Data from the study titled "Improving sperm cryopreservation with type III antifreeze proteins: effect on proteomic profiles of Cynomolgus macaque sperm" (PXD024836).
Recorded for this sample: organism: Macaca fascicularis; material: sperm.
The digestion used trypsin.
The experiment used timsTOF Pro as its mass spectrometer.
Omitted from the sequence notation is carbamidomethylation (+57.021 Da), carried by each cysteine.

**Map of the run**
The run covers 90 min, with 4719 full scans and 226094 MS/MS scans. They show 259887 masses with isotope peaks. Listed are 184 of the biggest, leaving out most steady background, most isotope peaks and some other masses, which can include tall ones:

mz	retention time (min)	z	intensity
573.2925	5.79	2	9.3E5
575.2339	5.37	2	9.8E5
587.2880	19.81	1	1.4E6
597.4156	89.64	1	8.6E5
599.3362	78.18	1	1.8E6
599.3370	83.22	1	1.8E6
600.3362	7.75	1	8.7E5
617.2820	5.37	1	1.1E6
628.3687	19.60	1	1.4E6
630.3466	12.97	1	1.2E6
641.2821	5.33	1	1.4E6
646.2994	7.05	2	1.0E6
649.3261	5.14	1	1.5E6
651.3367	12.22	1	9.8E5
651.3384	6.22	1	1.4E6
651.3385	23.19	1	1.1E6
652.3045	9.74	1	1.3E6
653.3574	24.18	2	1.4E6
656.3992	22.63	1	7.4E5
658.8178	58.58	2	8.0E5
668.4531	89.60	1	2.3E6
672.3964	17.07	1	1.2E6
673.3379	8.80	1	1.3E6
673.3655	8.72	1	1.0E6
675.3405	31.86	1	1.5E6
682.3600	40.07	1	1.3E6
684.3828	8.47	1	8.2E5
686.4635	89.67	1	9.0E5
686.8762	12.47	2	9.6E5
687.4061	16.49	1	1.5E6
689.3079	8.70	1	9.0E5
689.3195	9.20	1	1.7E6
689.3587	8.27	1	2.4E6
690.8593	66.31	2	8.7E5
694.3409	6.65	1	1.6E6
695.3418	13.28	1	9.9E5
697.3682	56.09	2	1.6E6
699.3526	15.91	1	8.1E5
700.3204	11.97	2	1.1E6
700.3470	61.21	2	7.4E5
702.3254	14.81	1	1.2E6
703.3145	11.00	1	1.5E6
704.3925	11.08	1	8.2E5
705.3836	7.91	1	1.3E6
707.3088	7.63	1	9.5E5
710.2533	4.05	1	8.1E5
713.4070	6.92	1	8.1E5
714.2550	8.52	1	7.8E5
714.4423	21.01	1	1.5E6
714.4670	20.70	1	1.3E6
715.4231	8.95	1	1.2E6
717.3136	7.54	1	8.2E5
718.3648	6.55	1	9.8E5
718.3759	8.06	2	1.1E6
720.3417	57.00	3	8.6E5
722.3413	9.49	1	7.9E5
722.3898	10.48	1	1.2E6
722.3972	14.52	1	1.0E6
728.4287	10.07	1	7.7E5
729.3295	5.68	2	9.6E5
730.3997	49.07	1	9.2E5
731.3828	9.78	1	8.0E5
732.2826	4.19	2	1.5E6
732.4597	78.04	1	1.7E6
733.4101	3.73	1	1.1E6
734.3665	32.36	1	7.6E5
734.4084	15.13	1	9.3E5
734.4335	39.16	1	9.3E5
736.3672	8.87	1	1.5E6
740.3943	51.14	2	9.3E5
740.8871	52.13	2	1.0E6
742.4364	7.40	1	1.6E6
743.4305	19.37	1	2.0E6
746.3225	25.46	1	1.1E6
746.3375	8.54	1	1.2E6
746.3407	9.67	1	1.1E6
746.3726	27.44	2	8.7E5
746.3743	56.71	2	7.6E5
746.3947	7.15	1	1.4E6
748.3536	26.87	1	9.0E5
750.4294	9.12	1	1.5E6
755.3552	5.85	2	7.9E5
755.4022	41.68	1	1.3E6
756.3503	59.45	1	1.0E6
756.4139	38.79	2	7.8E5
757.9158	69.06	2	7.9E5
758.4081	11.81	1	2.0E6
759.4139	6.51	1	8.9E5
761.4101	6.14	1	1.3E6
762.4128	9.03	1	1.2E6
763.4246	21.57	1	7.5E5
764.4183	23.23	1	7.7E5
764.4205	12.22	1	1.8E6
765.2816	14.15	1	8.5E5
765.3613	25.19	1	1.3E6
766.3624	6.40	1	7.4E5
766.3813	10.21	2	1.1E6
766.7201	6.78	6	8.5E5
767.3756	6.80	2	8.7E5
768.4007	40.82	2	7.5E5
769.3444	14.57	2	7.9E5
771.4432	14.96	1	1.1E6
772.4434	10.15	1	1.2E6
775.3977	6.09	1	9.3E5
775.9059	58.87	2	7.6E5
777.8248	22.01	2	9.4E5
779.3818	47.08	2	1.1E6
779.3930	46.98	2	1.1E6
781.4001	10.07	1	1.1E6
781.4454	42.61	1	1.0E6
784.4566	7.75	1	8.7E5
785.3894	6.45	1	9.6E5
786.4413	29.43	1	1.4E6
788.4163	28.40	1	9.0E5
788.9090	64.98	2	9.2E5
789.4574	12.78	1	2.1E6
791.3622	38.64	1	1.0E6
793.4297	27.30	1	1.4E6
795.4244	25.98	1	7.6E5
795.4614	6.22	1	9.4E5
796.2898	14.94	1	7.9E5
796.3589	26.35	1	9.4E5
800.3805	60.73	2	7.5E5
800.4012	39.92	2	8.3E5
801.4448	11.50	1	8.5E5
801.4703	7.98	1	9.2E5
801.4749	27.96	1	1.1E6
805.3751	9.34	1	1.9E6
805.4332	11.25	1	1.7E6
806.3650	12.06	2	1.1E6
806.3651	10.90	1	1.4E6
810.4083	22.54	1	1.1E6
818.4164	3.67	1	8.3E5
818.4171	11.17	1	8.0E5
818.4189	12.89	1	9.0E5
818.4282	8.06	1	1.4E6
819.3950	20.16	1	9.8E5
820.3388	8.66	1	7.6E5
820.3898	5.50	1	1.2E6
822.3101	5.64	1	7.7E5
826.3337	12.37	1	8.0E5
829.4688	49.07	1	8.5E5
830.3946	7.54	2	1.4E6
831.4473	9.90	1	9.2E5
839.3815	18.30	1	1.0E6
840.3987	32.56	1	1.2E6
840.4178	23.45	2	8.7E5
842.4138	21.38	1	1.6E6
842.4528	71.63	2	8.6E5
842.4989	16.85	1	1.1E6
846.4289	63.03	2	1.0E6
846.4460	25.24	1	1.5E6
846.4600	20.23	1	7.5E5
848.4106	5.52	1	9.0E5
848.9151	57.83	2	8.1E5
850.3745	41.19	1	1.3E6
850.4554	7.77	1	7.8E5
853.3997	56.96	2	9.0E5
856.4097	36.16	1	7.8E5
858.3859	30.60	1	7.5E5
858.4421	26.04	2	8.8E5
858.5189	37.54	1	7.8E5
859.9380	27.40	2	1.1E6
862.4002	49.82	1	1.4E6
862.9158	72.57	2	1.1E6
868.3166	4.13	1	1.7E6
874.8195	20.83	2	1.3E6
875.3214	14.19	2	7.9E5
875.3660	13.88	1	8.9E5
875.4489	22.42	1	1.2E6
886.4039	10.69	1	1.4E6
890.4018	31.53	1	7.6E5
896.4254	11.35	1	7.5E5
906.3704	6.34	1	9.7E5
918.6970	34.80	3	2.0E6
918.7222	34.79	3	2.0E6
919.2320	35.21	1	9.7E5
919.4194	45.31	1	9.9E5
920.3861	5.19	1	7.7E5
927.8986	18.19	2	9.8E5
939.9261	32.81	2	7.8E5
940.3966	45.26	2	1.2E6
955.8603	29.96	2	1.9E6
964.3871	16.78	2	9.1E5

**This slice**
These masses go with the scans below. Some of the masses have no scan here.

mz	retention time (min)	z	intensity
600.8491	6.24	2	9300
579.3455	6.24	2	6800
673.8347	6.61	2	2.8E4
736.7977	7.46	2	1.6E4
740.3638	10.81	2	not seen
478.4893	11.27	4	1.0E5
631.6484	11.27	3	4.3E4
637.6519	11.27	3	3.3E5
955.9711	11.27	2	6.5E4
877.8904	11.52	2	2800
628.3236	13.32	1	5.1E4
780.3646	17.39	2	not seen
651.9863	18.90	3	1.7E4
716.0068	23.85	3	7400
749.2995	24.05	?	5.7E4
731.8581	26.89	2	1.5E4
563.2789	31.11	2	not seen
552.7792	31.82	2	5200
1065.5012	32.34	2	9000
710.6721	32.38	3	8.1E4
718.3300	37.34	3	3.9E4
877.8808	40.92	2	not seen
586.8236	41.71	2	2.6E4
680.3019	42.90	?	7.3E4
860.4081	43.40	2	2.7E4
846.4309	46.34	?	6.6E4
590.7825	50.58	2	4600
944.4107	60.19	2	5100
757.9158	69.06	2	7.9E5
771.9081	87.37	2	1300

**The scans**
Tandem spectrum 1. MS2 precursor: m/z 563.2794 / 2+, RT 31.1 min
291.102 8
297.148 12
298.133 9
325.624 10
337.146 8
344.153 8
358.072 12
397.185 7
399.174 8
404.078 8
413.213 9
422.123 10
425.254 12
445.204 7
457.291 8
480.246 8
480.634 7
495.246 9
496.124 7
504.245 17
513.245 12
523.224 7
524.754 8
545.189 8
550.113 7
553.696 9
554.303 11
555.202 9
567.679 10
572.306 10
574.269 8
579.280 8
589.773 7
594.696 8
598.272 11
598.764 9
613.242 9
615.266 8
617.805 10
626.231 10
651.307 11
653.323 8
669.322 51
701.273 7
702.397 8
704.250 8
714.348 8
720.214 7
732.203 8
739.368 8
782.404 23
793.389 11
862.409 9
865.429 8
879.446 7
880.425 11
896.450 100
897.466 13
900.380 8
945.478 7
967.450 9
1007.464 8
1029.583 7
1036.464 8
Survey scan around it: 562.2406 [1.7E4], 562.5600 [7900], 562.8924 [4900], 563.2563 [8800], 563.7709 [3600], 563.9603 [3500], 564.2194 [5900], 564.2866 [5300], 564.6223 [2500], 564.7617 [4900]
Best hit: TQNIDELHR (confidence 99%)
Interpreted peaks:
* 896.45 = y7
* 669.32 = y5
* 782.40 = y6
* 504.25 = y8-NH3²⁺
* 425.25 = y3
* 651.31 = y5-H2O
* 554.30 = y4
* 344.15 = b3
* 1007.46 = y8-NH3

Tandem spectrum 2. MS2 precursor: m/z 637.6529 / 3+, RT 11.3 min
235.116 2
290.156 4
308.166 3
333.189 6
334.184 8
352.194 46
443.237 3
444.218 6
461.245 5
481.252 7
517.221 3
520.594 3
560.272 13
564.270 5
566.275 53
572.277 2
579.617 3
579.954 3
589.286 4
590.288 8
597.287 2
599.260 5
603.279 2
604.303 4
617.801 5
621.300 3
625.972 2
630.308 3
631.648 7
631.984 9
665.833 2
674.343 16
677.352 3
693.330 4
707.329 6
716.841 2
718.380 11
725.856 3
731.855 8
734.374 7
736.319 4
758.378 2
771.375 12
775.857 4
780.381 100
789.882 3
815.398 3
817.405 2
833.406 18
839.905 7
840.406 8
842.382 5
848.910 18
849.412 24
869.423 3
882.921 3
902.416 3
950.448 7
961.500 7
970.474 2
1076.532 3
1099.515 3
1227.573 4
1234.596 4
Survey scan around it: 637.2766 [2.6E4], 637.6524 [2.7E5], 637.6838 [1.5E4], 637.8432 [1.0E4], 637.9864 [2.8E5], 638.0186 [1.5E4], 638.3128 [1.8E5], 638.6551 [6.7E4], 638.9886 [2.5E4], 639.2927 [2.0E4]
Best hit: TLHPDLGTDKDKEQWK (confidence 99%)
Interpreted peaks:
* 780.38 = y13²⁺
* 566.28 = y14³⁺
* 352.19 = b3
* 849.41 = y14²⁺+i
* 833.41 = y6
* 848.91 = y14²⁺
* 674.34 = y11²⁺
* 771.38 = y13-H2O²⁺
* 718.38 = y5
* 631.98 = prec-H2O³⁺+i
* 840.41 = y14-H2O²⁺+i
* 590.29 = y4
* 731.86 = y12²⁺
* 334.18 = b3-H2O
* 950.45 = b9
* 631.65 = prec-H2O³⁺
* 481.25 = y7²⁺
* 839.91 = y14-H2O²⁺
* 734.37 = b7
* 961.50 = y7
* 333.19 = y2
* 444.22 = y3-NH3
* 461.25 = y3
* 599.26 = int(PDLGTD)
* 617.80 = y10²⁺
* 564.27 = b5
* 589.29 = y9²⁺
* 1234.60 = y10
* 1076.53 = y8
* 443.24 = y3-H2O
* 815.40 = y6-H2O
* 882.92 = b15²⁺
* 725.86 = b13²⁺
* 789.88 = b14²⁺
* 677.35 = b6
* 597.29 = b11²⁺
* 572.28 = y4-H2O
* 665.83 = y11-NH3²⁺
* 817.41 = b8-H2O
* 235.12 = int(HP)

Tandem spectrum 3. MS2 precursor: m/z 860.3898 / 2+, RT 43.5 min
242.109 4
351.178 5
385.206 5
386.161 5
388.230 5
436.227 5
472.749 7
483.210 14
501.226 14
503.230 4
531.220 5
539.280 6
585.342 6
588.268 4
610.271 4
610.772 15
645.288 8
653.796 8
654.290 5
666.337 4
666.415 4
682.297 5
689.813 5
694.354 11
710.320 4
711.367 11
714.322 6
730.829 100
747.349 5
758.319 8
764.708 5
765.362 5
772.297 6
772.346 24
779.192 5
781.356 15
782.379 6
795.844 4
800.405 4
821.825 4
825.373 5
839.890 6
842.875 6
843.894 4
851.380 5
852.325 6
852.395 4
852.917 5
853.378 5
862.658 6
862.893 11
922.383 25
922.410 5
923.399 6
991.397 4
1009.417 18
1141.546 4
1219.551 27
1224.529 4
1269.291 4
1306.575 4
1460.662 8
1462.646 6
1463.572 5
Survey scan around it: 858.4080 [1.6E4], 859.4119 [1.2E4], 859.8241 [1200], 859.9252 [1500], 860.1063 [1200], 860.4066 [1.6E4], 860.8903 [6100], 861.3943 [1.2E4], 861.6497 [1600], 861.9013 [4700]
Best hit: ASTPGSPLSPTEYEHF (confidence 90%)
Interpreted peaks:
* 730.83 = y13²⁺
* 1219.55 = y10
* 922.38 = y7
* 772.35 = y14-H2O²⁺
* 1009.42 = y8
* 781.36 = y14²⁺
* 501.23 = b6
* 483.21 = b6-H2O
* 711.37 = b8
* 653.80 = y11²⁺
* 1460.66 = y13
* 539.28 = int(PGSPLS)
* 682.30 = y12²⁺
* 851.38 = prec-H2O²⁺
* 385.21 = int(SPLS)
* 610.27 = y10²⁺
* 1306.58 = y11
* 991.40 = y8-H2O
* 242.11 = b3-H2O

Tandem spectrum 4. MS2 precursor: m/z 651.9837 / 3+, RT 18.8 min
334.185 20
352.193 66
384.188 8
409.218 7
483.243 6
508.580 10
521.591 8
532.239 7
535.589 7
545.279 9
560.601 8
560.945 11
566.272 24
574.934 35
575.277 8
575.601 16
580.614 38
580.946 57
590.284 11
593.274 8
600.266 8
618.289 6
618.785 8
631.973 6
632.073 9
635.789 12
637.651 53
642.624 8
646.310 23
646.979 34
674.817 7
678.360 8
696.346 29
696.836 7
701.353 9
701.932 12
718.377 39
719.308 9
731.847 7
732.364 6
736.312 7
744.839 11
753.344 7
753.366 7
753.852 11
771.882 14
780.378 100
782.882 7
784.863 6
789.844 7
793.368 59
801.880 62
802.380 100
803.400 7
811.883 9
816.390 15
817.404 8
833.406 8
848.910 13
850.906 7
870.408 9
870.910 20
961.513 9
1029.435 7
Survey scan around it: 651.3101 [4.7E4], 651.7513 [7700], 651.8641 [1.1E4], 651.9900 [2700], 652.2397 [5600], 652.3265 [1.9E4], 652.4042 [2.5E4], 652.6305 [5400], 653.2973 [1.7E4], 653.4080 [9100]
Best hit: TLHPDLGTDK[+43.0058]DKEQWK (confidence 35%)
Interpreted peaks:
* 802.38 = b14-H2O²⁺
* 352.19 = b3
* 801.88 = y13²⁺
* 793.37 = y13-NH3²⁺
* 718.38 = y5
* 646.31 = prec-NH3³⁺
* 334.19 = b3-H2O
* 590.28 = y4
* 744.84 = y12-NH3²⁺
* 701.35 = y5-NH3
* 870.41 = y14²⁺
* 817.40 = b8-H2O
* 618.79 = b11²⁺
* 833.41 = y6

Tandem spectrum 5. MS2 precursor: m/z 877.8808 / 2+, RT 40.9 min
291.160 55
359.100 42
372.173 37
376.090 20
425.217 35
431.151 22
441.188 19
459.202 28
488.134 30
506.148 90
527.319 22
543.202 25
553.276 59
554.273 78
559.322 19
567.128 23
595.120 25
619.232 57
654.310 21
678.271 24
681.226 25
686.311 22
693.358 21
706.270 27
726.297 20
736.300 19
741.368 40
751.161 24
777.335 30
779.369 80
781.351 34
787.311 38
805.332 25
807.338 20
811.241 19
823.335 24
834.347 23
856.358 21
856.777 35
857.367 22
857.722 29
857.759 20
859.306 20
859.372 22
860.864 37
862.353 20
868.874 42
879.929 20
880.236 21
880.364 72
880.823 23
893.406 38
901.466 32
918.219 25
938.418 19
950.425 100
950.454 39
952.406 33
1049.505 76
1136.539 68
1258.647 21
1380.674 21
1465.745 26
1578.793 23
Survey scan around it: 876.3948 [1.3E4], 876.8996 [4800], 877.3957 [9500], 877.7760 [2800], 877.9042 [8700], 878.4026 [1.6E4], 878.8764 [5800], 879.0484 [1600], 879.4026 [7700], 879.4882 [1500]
Best hit: CSEELSVGNPEGAFMK (confidence 99%)
Interpreted peaks:
* 506.15 = b4
* 779.37 = y7
* 1049.51 = y10
* 1136.54 = y11
* 553.28 = y5
* 619.23 = b5
* 359.10 = b3-H2O
* 868.87 = prec-H2O²⁺
* 950.45 = y9
* 787.31 = b7-H2O
* 893.41 = y8
* 372.17 = int(EEL)
* 425.22 = y3
* 777.34 = a7
* 488.13 = b4-H2O
* 459.20 = int(SEEL)
* 706.27 = b6
* 805.33 = b7
* 678.27 = a6
* 862.35 = b8

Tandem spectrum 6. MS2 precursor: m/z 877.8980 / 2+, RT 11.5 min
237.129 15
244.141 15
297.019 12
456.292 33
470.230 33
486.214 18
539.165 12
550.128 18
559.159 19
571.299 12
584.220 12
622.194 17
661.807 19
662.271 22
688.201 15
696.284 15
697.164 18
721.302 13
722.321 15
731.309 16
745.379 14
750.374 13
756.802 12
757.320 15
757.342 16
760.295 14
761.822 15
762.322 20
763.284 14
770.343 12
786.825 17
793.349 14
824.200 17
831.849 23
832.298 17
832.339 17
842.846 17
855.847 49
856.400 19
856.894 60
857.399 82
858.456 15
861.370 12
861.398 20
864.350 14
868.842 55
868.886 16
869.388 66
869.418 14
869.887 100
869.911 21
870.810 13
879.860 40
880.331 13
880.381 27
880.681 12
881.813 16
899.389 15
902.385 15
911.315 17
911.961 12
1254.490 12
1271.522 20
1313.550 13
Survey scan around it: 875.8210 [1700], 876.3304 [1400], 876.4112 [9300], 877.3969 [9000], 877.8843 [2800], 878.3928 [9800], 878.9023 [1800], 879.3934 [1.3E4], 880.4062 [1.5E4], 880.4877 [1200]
Best hit: unknown

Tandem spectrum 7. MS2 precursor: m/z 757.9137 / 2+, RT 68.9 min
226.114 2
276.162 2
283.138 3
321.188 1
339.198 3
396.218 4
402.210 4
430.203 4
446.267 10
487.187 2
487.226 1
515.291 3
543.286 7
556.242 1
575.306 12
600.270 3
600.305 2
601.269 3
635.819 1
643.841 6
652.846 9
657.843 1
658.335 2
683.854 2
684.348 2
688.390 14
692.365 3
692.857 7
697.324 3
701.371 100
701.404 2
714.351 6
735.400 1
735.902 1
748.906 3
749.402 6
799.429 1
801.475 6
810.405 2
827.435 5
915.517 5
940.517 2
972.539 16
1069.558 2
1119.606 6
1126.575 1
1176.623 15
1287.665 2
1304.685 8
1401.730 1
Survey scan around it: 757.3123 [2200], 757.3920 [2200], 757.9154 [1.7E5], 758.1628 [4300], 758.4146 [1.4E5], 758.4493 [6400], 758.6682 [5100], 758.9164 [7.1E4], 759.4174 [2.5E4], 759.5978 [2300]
Best hit: IPQGFGNLLEGLTR (confidence 99%)
Interpreted peaks:
* 701.37 = y13²⁺
* 972.54 = y9
* 1176.62 = y11
* 688.39 = y6
* 575.31 = y5
* 446.27 = y4
* 652.85 = y12²⁺
* 1304.69 = y12
* 692.86 = y13-NH3²⁺
* 543.29 = b5
* 801.48 = y7
* 714.35 = b7
* 1119.61 = y10
* 749.40 = prec-NH3²⁺
* 643.84 = y12-H2O²⁺
* 915.52 = y8
* 827.44 = b8
* 396.22 = b4
* 430.20 = int(PQGF)
* 601.27 = int(PQGFGN)
* 515.29 = a5
* 697.32 = b7-NH3
* 692.37 = y13-H2O²⁺
* 339.20 = b3
* 283.14 = int(PQG)
* 748.91 = prec-H2O²⁺
* 1287.67 = y12-NH3
* 600.31 = b6
* 810.41 = b8-NH3
* 1069.56 = b10
* 276.16 = y2
* 940.52 = b9
* 226.11 = int(PQ)
* 1401.73 = y13
* 321.19 = b3-H2O
* 487.23 = int(PQGFG)
* 1126.58 = b11

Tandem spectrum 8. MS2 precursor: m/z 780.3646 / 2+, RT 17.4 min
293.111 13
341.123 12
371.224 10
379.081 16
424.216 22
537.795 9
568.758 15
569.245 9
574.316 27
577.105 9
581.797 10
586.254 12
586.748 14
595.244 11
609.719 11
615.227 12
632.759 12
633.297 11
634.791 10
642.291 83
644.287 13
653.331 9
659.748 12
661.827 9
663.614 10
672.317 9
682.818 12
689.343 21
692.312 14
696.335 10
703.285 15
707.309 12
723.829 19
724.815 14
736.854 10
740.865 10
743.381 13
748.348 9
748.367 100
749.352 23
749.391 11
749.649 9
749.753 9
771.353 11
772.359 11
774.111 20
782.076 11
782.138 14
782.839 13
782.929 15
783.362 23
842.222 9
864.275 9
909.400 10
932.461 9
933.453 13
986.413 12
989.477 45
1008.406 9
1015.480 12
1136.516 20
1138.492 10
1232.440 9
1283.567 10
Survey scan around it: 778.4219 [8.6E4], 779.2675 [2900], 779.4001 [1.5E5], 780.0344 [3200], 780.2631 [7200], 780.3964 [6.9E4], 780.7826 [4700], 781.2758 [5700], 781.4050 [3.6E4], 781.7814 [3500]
Best hit: LYFM[+15.9949]GDKDGQLEK (confidence 99%)
Interpreted peaks:
* 748.37 = prec-CH4SO²⁺
* 642.29 = y11²⁺
* 989.48 = y9
* 574.32 = y5
* 424.22 = b3
* 689.34 = y6
* 1136.52 = y10
* 723.83 = y12²⁺
* 568.76 = y10²⁺
* 707.31 = b12²⁺
* 586.25 = b10²⁺
* 986.41 = b8
* 633.30 = y11-H2O²⁺
* 771.35 = prec-H2O²⁺
* 371.22 = y3-H2O
* 1283.57 = y11
* 672.32 = y6-NH3
* 932.46 = y8

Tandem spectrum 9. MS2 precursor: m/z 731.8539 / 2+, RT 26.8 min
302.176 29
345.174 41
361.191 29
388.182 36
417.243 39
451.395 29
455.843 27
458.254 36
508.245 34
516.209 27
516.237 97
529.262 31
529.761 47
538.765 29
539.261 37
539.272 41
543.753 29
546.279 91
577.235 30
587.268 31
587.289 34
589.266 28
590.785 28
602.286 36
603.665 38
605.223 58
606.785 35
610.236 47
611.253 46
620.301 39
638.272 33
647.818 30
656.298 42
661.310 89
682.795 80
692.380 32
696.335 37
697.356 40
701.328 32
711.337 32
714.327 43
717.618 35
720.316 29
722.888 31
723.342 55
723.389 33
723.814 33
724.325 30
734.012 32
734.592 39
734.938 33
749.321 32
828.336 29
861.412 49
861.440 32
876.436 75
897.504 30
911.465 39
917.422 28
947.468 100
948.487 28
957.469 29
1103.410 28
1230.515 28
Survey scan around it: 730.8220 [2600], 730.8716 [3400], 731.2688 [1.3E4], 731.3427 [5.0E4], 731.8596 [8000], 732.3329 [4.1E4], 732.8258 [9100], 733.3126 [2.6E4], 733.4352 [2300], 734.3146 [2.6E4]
Best hit: [-17.0265]-QLYQASKDELER (confidence 99%)
Interpreted peaks:
* 947.47 = y8
* 516.24 = b4
* 546.28 = y4
* 661.31 = y5
* 876.44 = y7
* 723.34 = prec-NH3²⁺
* 529.76 = y9-NH3²⁺
* 656.30 = b6-H2O
* 417.24 = y3
* 388.18 = b3
* 587.29 = b5
* 529.26 = y4-NH3
* 917.42 = b8

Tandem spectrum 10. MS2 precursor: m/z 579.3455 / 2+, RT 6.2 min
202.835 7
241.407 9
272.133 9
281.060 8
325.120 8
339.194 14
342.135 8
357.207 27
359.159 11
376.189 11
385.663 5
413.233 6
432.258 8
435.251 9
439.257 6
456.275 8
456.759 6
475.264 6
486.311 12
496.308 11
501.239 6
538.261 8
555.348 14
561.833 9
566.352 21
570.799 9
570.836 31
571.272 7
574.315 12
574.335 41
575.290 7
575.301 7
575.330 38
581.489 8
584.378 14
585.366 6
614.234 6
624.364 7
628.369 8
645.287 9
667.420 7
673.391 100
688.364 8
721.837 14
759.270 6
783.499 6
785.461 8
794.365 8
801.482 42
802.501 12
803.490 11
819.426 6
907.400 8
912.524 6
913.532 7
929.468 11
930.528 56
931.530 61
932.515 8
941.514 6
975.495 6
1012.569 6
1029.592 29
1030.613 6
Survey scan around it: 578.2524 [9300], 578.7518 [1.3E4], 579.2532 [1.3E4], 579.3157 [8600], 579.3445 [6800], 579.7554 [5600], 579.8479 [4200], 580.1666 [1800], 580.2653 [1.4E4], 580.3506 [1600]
Best hit: KVEKVVVSNR (confidence 99%)
Interpreted peaks:
* 673.39 = y6
* 931.53 = y8+i
* 930.53 = y8
* 801.48 = y7
* 574.34 = y5
* 570.84 = prec-NH3²⁺
* 1029.59 = y9
* 357.21 = b3
* 566.35 = b5-H2O
* 584.38 = b5
* 339.19 = b3-H2O
* 376.19 = y3
* 359.16 = y3-NH3
* 272.13 = y2-NH3
* 456.28 = int(VEKV)
* 1012.57 = y9-NH3
* 456.76 = y8-H2O²⁺
* 475.26 = y4
* 912.52 = y8-H2O

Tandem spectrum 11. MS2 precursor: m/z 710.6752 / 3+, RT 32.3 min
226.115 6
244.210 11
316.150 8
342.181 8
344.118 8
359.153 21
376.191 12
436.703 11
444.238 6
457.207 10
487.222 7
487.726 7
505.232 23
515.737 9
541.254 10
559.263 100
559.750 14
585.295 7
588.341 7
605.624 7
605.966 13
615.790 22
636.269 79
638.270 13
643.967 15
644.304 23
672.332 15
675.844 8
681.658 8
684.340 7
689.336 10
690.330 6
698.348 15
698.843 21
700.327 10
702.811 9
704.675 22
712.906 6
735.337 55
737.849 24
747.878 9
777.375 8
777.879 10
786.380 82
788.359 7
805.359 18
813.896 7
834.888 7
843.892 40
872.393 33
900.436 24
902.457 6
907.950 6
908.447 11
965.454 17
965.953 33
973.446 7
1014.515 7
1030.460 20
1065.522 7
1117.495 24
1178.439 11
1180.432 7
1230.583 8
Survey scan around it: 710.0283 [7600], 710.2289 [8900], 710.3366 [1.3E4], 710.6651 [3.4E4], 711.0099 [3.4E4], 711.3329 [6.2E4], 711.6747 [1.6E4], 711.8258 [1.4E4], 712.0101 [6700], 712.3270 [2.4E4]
Best hit: SLDKDPMLLSGTHVMEGSGR (confidence 99%)
Interpreted peaks:
* 559.26 = b5
* 786.38 = y15²⁺
* 636.27 = y6
* 735.34 = y7
* 843.89 = y16²⁺
* 872.39 = y8
* 965.95 = y18²⁺+i
* 1117.50 = y11
* 900.44 = b8
* 737.85 = y14²⁺
* 505.23 = y5
* 644.30 = y18³⁺+i
* 615.79 = y12²⁺
* 704.68 = prec-H2O³⁺
* 698.84 = b13²⁺+i
* 359.15 = int(DKD)
* 1030.46 = y10
* 965.45 = y18²⁺
* 643.97 = y18³⁺
* 698.35 = b13²⁺
* 672.33 = y13²⁺
* 376.19 = y4
* 436.70 = y8²⁺
* 908.45 = y17²⁺+i
* 689.34 = b13-H2O²⁺
* 457.21 = int(DPML)
* 541.25 = b5-H2O
* 777.88 = y15-NH3²⁺
* 747.88 = b14²⁺
* 515.74 = y10²⁺
* 1230.58 = y12
* 777.38 = y15-H2O²⁺
* 316.15 = b3
* 342.18 = int(PML)
* 487.73 = y9²⁺+i
* 487.22 = y9²⁺
* 834.89 = y16-H2O²⁺
* 973.45 = y9
* 907.95 = y17²⁺
* 444.24 = b4

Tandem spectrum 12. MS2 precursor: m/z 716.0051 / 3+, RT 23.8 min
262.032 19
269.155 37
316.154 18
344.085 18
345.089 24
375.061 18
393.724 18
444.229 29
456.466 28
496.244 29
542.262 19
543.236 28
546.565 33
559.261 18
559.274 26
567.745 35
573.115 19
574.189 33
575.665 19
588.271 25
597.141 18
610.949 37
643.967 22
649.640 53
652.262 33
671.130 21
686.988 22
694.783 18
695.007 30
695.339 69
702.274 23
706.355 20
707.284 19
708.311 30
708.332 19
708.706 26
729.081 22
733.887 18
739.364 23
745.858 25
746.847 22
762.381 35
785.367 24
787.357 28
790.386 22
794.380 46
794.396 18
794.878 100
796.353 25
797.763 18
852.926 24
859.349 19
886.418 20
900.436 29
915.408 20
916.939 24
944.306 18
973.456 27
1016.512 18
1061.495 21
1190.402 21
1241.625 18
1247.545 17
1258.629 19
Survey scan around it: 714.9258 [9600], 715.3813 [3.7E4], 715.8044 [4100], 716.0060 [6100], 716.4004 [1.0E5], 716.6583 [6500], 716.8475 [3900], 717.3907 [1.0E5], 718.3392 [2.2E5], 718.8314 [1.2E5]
Compared with scan 11, this peptide measures about 15.99 Da heavier. Shared peaks include that scan's b3, b5 and b8. Moved by the same mass, divided by the ion's charge: scan 11's y6 to 652.26, y14²⁺ to 745.86, y15²⁺ to 794.38, y18²⁺ to 973.46.
Best hit: SLDKDPMLLSGTHVM[+15.9949]EGSGR (confidence 90%)
Interpreted peaks:
* 794.38 = y15²⁺
* 762.38 = y15-CH4SO²⁺
* 652.26 = y6
* 900.44 = b8
* 787.36 = b7
* 973.46 = y18²⁺
* 559.27 = b5
* 745.86 = y14²⁺
* 588.27 = y6-CH4SO
* 785.37 = y15-H2O²⁺
* 739.36 = b14-NH3²⁺
* 1258.63 = b12
* 316.15 = b3
* 1241.63 = b12-NH3

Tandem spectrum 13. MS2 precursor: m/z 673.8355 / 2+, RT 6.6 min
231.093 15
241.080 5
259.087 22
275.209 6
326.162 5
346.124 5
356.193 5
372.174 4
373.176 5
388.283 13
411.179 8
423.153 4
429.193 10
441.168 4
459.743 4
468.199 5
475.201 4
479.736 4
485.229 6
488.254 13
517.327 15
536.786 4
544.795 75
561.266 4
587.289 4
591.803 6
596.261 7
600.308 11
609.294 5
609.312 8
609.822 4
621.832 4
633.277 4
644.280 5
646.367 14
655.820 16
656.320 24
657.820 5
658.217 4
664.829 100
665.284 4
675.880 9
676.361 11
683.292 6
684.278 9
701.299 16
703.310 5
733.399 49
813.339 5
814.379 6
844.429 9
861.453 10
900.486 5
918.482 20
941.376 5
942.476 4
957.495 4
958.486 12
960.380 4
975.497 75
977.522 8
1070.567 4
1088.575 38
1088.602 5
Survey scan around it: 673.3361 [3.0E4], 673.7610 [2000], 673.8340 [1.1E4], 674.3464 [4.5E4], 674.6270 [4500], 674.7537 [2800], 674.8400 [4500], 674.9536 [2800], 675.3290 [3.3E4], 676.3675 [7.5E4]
Best hit: EELGGQSEELKK (confidence 99%)
Interpreted peaks:
* 664.83 = prec-H2O²⁺
* 975.50 = y9
* 544.80 = y10²⁺
* 733.40 = y6
* 259.09 = b2
* 918.48 = y8
* 701.30 = b7
* 517.33 = y4
* 231.09 = a2
* 646.37 = y5
* 488.25 = y9²⁺
* 388.28 = y3
* 958.49 = y9-NH3
* 600.31 = y11-H2O²⁺
* 429.19 = b4
* 861.45 = y7
* 684.28 = b7-NH3
* 844.43 = y7-NH3
* 411.18 = b4-H2O
* 609.31 = y11²⁺
* 596.26 = b6-H2O
* 683.29 = b7-H2O
* 275.21 = y2
* 241.08 = b2-H2O
* 941.38 = b9-H2O
* 468.20 = b5-H2O
* 1088.60 = y10
* 957.50 = y9-H2O
* 1070.57 = y10-H2O
* 459.74 = y8²⁺
* 479.74 = y9-NH3²⁺
* 372.17 = b3

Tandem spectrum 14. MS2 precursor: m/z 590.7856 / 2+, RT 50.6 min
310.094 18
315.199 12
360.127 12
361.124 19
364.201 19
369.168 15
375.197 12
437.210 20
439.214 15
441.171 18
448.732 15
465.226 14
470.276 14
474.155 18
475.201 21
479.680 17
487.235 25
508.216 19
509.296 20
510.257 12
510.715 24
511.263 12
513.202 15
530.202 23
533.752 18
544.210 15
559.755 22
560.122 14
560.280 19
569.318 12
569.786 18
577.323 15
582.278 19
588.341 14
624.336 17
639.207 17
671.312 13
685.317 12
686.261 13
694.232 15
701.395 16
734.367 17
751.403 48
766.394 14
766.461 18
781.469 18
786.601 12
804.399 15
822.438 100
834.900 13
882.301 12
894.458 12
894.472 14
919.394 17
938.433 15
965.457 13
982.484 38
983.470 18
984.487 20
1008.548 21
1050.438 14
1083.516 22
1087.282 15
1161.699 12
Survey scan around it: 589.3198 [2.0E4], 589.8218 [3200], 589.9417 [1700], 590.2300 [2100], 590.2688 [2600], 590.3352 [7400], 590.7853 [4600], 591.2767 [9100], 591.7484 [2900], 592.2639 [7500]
Best hit: PTCAQLFTSR (confidence 99%)
Interpreted peaks:
* 822.44 = y7
* 751.40 = y6
* 1083.52 = y9
* 582.28 = prec-NH3²⁺
* 533.75 = y9-NH3²⁺
* 671.31 = b6
* 360.13 = int(CAQ)
* 510.26 = y4

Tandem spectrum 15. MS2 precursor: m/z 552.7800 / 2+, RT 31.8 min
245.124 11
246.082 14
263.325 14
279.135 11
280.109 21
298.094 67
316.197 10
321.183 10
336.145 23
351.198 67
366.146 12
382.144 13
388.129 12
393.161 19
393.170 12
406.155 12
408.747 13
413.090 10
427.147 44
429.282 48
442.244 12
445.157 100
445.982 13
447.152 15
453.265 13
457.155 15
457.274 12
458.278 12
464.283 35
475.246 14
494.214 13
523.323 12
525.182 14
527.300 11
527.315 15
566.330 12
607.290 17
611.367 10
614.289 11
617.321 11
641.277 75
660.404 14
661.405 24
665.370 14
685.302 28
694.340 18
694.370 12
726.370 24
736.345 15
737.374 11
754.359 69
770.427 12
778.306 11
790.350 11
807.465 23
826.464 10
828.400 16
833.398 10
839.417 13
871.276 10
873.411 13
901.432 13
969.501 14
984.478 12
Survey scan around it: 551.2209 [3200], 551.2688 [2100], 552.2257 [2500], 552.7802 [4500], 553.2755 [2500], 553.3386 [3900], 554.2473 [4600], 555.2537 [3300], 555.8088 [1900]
Best hit: HCFPVIFGK (confidence 99%)
Interpreted peaks:
* 445.16 = b3
* 641.28 = b5
* 754.36 = b6
* 351.20 = y3
* 298.09 = b2
* 427.15 = b3-H2O
* 464.28 = y4
* 726.37 = a6
* 807.47 = y7
* 736.35 = b6-H2O
* 660.40 = y6
* 901.43 = b7
* 457.27 = int(FPVI)

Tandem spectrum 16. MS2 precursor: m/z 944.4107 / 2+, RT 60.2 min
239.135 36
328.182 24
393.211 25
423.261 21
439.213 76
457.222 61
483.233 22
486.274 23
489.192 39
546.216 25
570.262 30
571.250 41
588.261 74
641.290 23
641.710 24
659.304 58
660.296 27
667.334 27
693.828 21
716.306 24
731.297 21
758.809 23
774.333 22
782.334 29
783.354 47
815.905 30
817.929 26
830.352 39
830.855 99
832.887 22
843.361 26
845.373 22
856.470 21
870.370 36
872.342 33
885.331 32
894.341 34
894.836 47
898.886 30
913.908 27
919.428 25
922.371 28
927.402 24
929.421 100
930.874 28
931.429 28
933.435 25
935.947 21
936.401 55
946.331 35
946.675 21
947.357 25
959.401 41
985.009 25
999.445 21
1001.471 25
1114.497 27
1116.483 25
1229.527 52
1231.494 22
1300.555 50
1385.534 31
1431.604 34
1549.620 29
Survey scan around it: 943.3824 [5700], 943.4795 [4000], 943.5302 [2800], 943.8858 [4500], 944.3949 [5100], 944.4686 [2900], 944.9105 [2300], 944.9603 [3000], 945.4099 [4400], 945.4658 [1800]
Best hit: EVLDMADNAFDDEYLK (confidence 99%)
Interpreted peaks:
* 929.42 = y7
* 439.21 = b4-H2O
* 588.26 = b5
* 457.22 = b4
* 659.30 = b6
* 1229.53 = y10
* 1300.56 = y11
* 959.40 = b9
* 830.35 = y14²⁺
* 870.37 = b8-H2O
* 1431.60 = y12
* 570.26 = b5-H2O
* 667.33 = y5
* 1114.50 = y9
* 716.31 = y12²⁺
* 641.29 = b6-H2O
* 774.33 = b7
* 423.26 = y3

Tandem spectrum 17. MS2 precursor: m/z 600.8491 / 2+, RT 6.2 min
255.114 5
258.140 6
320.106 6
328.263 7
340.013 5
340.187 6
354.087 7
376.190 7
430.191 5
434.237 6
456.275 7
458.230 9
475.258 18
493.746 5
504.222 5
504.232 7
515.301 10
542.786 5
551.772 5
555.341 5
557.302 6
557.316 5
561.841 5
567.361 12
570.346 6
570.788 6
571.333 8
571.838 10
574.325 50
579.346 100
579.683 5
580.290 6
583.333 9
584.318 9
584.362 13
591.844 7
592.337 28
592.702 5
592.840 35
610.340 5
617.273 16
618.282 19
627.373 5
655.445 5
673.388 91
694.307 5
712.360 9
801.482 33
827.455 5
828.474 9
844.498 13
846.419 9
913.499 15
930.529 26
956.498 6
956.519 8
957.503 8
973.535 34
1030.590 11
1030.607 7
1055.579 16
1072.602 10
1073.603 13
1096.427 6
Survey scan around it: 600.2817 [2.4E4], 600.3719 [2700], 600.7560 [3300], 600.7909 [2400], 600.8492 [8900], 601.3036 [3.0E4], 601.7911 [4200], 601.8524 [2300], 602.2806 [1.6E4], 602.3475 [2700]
Best hit: KVEK[+43.0058]VVVSNR (confidence 50%); else K[+43.0058]VEKVVVSNR (confidence 35%)
The site of the modification is ambiguous.
Interpreted peaks for the first candidate:
* 673.39 = y6
* 574.33 = y5
* 592.84 = prec-NH3²⁺+i
* 973.54 = y8
* 592.34 = prec-NH3²⁺
* 475.26 = y4
* 1055.58 = y9-NH3
* 844.50 = y7
* 1073.60 = y9+i
* 1072.60 = y9
* 458.23 = y4-NH3
* 376.19 = y3
* 591.84 = prec-H2O²⁺
* 557.30 = y5-NH3
* 956.50 = y8-NH3
* 340.19 = b3-NH3
* 627.37 = b5

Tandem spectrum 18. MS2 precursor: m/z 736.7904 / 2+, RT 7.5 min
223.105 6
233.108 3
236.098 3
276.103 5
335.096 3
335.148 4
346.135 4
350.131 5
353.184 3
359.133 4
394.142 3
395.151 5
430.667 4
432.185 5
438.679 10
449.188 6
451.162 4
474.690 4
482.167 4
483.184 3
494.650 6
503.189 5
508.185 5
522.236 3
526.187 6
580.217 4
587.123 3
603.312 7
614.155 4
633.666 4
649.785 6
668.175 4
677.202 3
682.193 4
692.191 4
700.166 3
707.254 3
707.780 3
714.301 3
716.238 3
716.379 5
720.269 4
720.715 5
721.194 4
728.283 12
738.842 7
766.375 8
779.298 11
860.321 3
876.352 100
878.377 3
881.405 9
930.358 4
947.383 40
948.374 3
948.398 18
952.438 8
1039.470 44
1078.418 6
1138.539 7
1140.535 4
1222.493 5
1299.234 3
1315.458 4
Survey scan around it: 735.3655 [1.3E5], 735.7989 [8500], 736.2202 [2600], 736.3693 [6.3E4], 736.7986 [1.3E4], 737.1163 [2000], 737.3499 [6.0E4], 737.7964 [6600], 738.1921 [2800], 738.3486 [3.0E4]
Best hit: SYGSMAPSNENCR (confidence 99%)
Interpreted peaks:
* 876.35 = y7
* 947.38 = y8
* 728.28 = prec-NH3²⁺
* 779.30 = y6
* 438.68 = y7²⁺
* 223.11 = a2
* 526.19 = b5
* 1078.42 = y9
* 449.19 = y3
* 395.15 = b4
* 508.19 = b5-H2O
* 1222.49 = y11
* 335.15 = y2
* 930.36 = y8-NH3
Apparently also in the isolation window: SSCVSADYQTAQR (2+), giving b3 335.10, y5 603.31, b7 707.25, y6 766.38, y7 881.41, y8 952.44, y9 1039.47, y10 1138.54

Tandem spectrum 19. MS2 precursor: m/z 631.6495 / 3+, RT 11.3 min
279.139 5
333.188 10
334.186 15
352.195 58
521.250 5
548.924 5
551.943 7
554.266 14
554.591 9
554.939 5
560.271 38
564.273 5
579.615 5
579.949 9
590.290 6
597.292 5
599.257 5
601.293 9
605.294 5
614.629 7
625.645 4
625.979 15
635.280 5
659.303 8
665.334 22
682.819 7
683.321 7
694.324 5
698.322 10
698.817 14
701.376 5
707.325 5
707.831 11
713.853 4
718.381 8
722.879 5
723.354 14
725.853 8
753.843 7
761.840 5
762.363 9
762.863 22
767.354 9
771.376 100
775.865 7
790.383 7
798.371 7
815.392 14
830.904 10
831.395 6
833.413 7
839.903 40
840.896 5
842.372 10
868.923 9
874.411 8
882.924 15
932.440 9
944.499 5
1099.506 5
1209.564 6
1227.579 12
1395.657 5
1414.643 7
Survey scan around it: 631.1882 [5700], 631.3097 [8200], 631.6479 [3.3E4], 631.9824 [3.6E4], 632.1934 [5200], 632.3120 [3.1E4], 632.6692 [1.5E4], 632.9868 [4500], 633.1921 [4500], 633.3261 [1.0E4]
Best hit: TLHPDLGT[-18.0106]DKDKEQWK (confidence 30%); else TLHPDLGTDKD[-18.0106]KEQWK (confidence 30%); else TLHPDLGTD[-18.0106]KDKEQWK (confidence 20%)
The site of the modification is ambiguous.
Interpreted peaks for the first candidate:
* 771.38 = y13²⁺
* 352.20 = b3
* 839.90 = y14²⁺
* 560.27 = y14³⁺
* 665.33 = y11²⁺
* 762.86 = y13-NH3²⁺
* 625.98 = prec-NH3³⁺
* 334.19 = b3-H2O
* 815.39 = y6-H2O
* 333.19 = y2
* 830.90 = y14-H2O²⁺
* 932.44 = b9
* 762.36 = y13-H2O²⁺
* 718.38 = y5
* 833.41 = y6
* 590.29 = y4
* 831.40 = y14-NH3²⁺
* 564.27 = b5
* 625.65 = prec-H2O³⁺
* 713.85 = y12-H2O²⁺

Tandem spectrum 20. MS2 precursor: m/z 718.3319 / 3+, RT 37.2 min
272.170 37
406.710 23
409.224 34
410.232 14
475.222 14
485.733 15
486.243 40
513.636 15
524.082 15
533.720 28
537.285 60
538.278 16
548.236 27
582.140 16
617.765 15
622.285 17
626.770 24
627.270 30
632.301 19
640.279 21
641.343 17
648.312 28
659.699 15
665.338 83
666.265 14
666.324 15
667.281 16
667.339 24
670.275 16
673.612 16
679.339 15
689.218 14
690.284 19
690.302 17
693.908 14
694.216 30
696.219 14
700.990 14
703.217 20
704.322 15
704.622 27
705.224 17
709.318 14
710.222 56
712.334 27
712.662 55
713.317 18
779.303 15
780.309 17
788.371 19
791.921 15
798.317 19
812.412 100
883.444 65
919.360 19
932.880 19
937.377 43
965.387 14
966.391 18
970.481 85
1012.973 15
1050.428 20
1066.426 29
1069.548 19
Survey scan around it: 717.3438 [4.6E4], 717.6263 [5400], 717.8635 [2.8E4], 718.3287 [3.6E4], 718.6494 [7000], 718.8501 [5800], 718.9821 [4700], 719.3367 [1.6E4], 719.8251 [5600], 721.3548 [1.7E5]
Best hit: EEGVNHMWTVSAFQQHPR (confidence 90%)
Interpreted peaks:
* 812.41 = y6
* 970.48 = y8
* 665.34 = y5
* 883.44 = y7
* 537.29 = y4
* 712.66 = prec-NH3³⁺
* 272.17 = y2
* 409.22 = y3
* 627.27 = b11-NH3²⁺
* 1066.43 = b9-H2O
* 648.31 = y5-NH3
* 533.72 = b9-H2O²⁺
* 712.33 = prec-H2O³⁺
* 626.77 = b11-H2O²⁺
* 406.71 = y6²⁺
* 1069.55 = y9
* 779.30 = b7-H2O
* 965.39 = b8-H2O

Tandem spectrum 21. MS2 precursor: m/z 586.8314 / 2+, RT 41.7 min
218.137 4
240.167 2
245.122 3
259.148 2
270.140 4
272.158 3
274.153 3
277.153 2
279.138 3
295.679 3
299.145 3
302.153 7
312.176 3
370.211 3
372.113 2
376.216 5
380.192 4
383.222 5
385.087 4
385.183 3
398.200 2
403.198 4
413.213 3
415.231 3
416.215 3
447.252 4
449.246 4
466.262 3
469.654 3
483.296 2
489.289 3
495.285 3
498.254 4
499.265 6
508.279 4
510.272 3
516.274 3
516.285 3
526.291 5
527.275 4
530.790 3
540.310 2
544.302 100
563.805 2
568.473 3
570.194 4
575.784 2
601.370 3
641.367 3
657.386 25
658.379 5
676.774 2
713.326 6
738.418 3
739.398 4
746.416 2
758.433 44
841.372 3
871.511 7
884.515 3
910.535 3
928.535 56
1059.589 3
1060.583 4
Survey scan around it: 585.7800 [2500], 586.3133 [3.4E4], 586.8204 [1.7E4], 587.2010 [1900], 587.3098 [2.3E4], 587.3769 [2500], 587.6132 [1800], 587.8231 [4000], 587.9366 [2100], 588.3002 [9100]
Best hit: LMGITLPATQK (confidence 99%)
Interpreted peaks:
* 544.30 = y5
* 928.54 = y9
* 758.43 = y7
* 657.39 = y6
* 871.51 = y8
* 302.15 = b3
* 383.22 = int(TLPA)
* 376.22 = y3
* 526.29 = y5-H2O
* 403.20 = int(MGIT)
* 270.14 = int(PAT)
* 527.28 = y5-NH3
* 447.25 = y4
* 910.54 = y9-H2O
* 272.16 = int(GIT)
* 415.23 = b4
* 516.29 = b5
* 1059.59 = y10
* 274.15 = a3
* 398.20 = int(PATQ)

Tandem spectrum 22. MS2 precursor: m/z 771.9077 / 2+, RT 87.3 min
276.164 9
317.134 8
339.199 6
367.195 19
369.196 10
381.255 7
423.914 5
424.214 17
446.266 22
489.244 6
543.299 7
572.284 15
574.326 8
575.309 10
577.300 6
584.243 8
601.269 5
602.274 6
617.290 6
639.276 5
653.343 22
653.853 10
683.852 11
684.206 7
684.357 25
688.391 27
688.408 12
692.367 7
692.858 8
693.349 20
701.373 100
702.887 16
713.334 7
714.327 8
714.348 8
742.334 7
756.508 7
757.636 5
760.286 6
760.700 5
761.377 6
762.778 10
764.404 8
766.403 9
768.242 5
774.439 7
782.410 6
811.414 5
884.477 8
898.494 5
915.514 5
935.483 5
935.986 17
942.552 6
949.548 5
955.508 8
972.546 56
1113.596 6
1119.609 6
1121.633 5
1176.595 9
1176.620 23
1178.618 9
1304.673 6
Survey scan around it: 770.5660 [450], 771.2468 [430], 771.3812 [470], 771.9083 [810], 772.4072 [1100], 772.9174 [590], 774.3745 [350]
Against scan 7, the neutral mass is about 27.99 Da heavier. Shared peaks include that scan's y5, y6, y8, y9, y10, y11, y12 and y13²⁺. Moved by the same mass: scan 7's b3 to 367.20, b4 to 424.21, b7 to 742.33.
Best hit: [+27.9949]-IPQGFGNLLEGLTR (confidence 90%)
Interpreted peaks:
* 701.37 = y13²⁺
* 972.55 = y9
* 688.39 = y6
* 1176.62 = y11
* 446.27 = y4
* 367.20 = b3
* 424.21 = b4
* 575.31 = y5
* 276.16 = y2
* 714.35 = a7
* 692.86 = y13-NH3²⁺
* 955.51 = y9-NH3
* 742.33 = b7
* 692.37 = y13-H2O²⁺
* 339.20 = a3
* 1304.67 = y12
* 1119.61 = y10
* 898.49 = y8-NH3
* 915.51 = y8
* 601.27 = int(PQGFGN)

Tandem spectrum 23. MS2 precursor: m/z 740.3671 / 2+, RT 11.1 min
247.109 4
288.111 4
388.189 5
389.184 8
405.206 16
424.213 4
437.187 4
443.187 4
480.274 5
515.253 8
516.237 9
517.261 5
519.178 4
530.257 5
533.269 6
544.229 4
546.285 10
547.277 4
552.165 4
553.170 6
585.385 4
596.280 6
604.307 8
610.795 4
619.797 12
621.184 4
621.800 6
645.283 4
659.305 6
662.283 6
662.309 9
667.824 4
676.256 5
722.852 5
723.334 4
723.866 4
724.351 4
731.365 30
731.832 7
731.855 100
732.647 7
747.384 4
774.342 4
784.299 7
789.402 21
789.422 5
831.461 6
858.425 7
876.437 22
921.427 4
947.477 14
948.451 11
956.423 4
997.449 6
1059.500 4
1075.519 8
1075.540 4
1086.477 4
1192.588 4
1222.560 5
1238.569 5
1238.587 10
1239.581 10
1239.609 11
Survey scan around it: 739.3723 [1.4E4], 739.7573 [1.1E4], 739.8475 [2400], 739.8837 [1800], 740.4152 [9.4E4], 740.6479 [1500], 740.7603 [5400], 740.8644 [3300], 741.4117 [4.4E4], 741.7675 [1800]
Compared with scan 9, the neutral mass is about 17.03 Da heavier. Shared peaks include scan 9's y4, y7 and y8. Moved by the same mass: that scan's b3 to 405.21, b4 to 533.27, b5 to 604.31.
Best hit: QLYQASKDELER (confidence 99%)
Interpreted peaks:
* 731.86 = prec-NH3²⁺
* 731.37 = prec-H2O²⁺
* 876.44 = y7
* 789.40 = y6
* 405.21 = b3
* 947.48 = y8
* 619.80 = y10²⁺
* 546.29 = y4
* 1239.58 = y10+i
* 1238.59 = y10
* 516.24 = b4-NH3
* 604.31 = b5
* 515.25 = b4-H2O
* 858.43 = y7-H2O
* 533.27 = b4
* 388.19 = b3-NH3
* 610.80 = y10-H2O²⁺
* 667.82 = y11-NH3²⁺
* 1075.54 = y9

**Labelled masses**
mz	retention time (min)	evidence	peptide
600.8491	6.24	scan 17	KVEK[+43.0058]VVVSNR (site uncertain)
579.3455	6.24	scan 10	KVEKVVVSNR
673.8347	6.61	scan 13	EELGGQSEELKK
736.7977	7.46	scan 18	SYGSMAPSNENCR
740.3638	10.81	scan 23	QLYQASKDELER
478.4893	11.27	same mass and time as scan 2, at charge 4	TLHPDLGTDKDKEQWK
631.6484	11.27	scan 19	TLHPDLGT[-18.0106]DKDKEQWK (only a guess)
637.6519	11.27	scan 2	TLHPDLGTDKDKEQWK
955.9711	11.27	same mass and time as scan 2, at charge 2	TLHPDLGTDKDKEQWK
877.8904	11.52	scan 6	unknown
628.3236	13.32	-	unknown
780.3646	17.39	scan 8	LYFM[+15.9949]GDKDGQLEK
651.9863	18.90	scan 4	TLHPDLGTDK[+43.0058]DKEQWK (only a guess)
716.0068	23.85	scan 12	SLDKDPMLLSGTHVM[+15.9949]EGSGR
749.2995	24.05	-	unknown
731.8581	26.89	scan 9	[-17.0265]-QLYQASKDELER
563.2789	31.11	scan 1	TQNIDELHR
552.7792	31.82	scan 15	HCFPVIFGK
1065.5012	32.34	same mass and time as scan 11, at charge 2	SLDKDPMLLSGTHVMEGSGR
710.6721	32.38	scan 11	SLDKDPMLLSGTHVMEGSGR
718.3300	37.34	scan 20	EEGVNHMWTVSAFQQHPR
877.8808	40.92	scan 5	CSEELSVGNPEGAFMK
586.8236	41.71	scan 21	LMGITLPATQK
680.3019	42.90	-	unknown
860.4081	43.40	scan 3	ASTPGSPLSPTEYEHF
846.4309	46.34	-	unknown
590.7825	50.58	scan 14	PTCAQLFTSR
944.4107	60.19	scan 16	EVLDMADNAFDDEYLK
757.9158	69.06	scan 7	IPQGFGNLLEGLTR
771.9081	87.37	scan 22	[+27.9949]-IPQGFGNLLEGLTR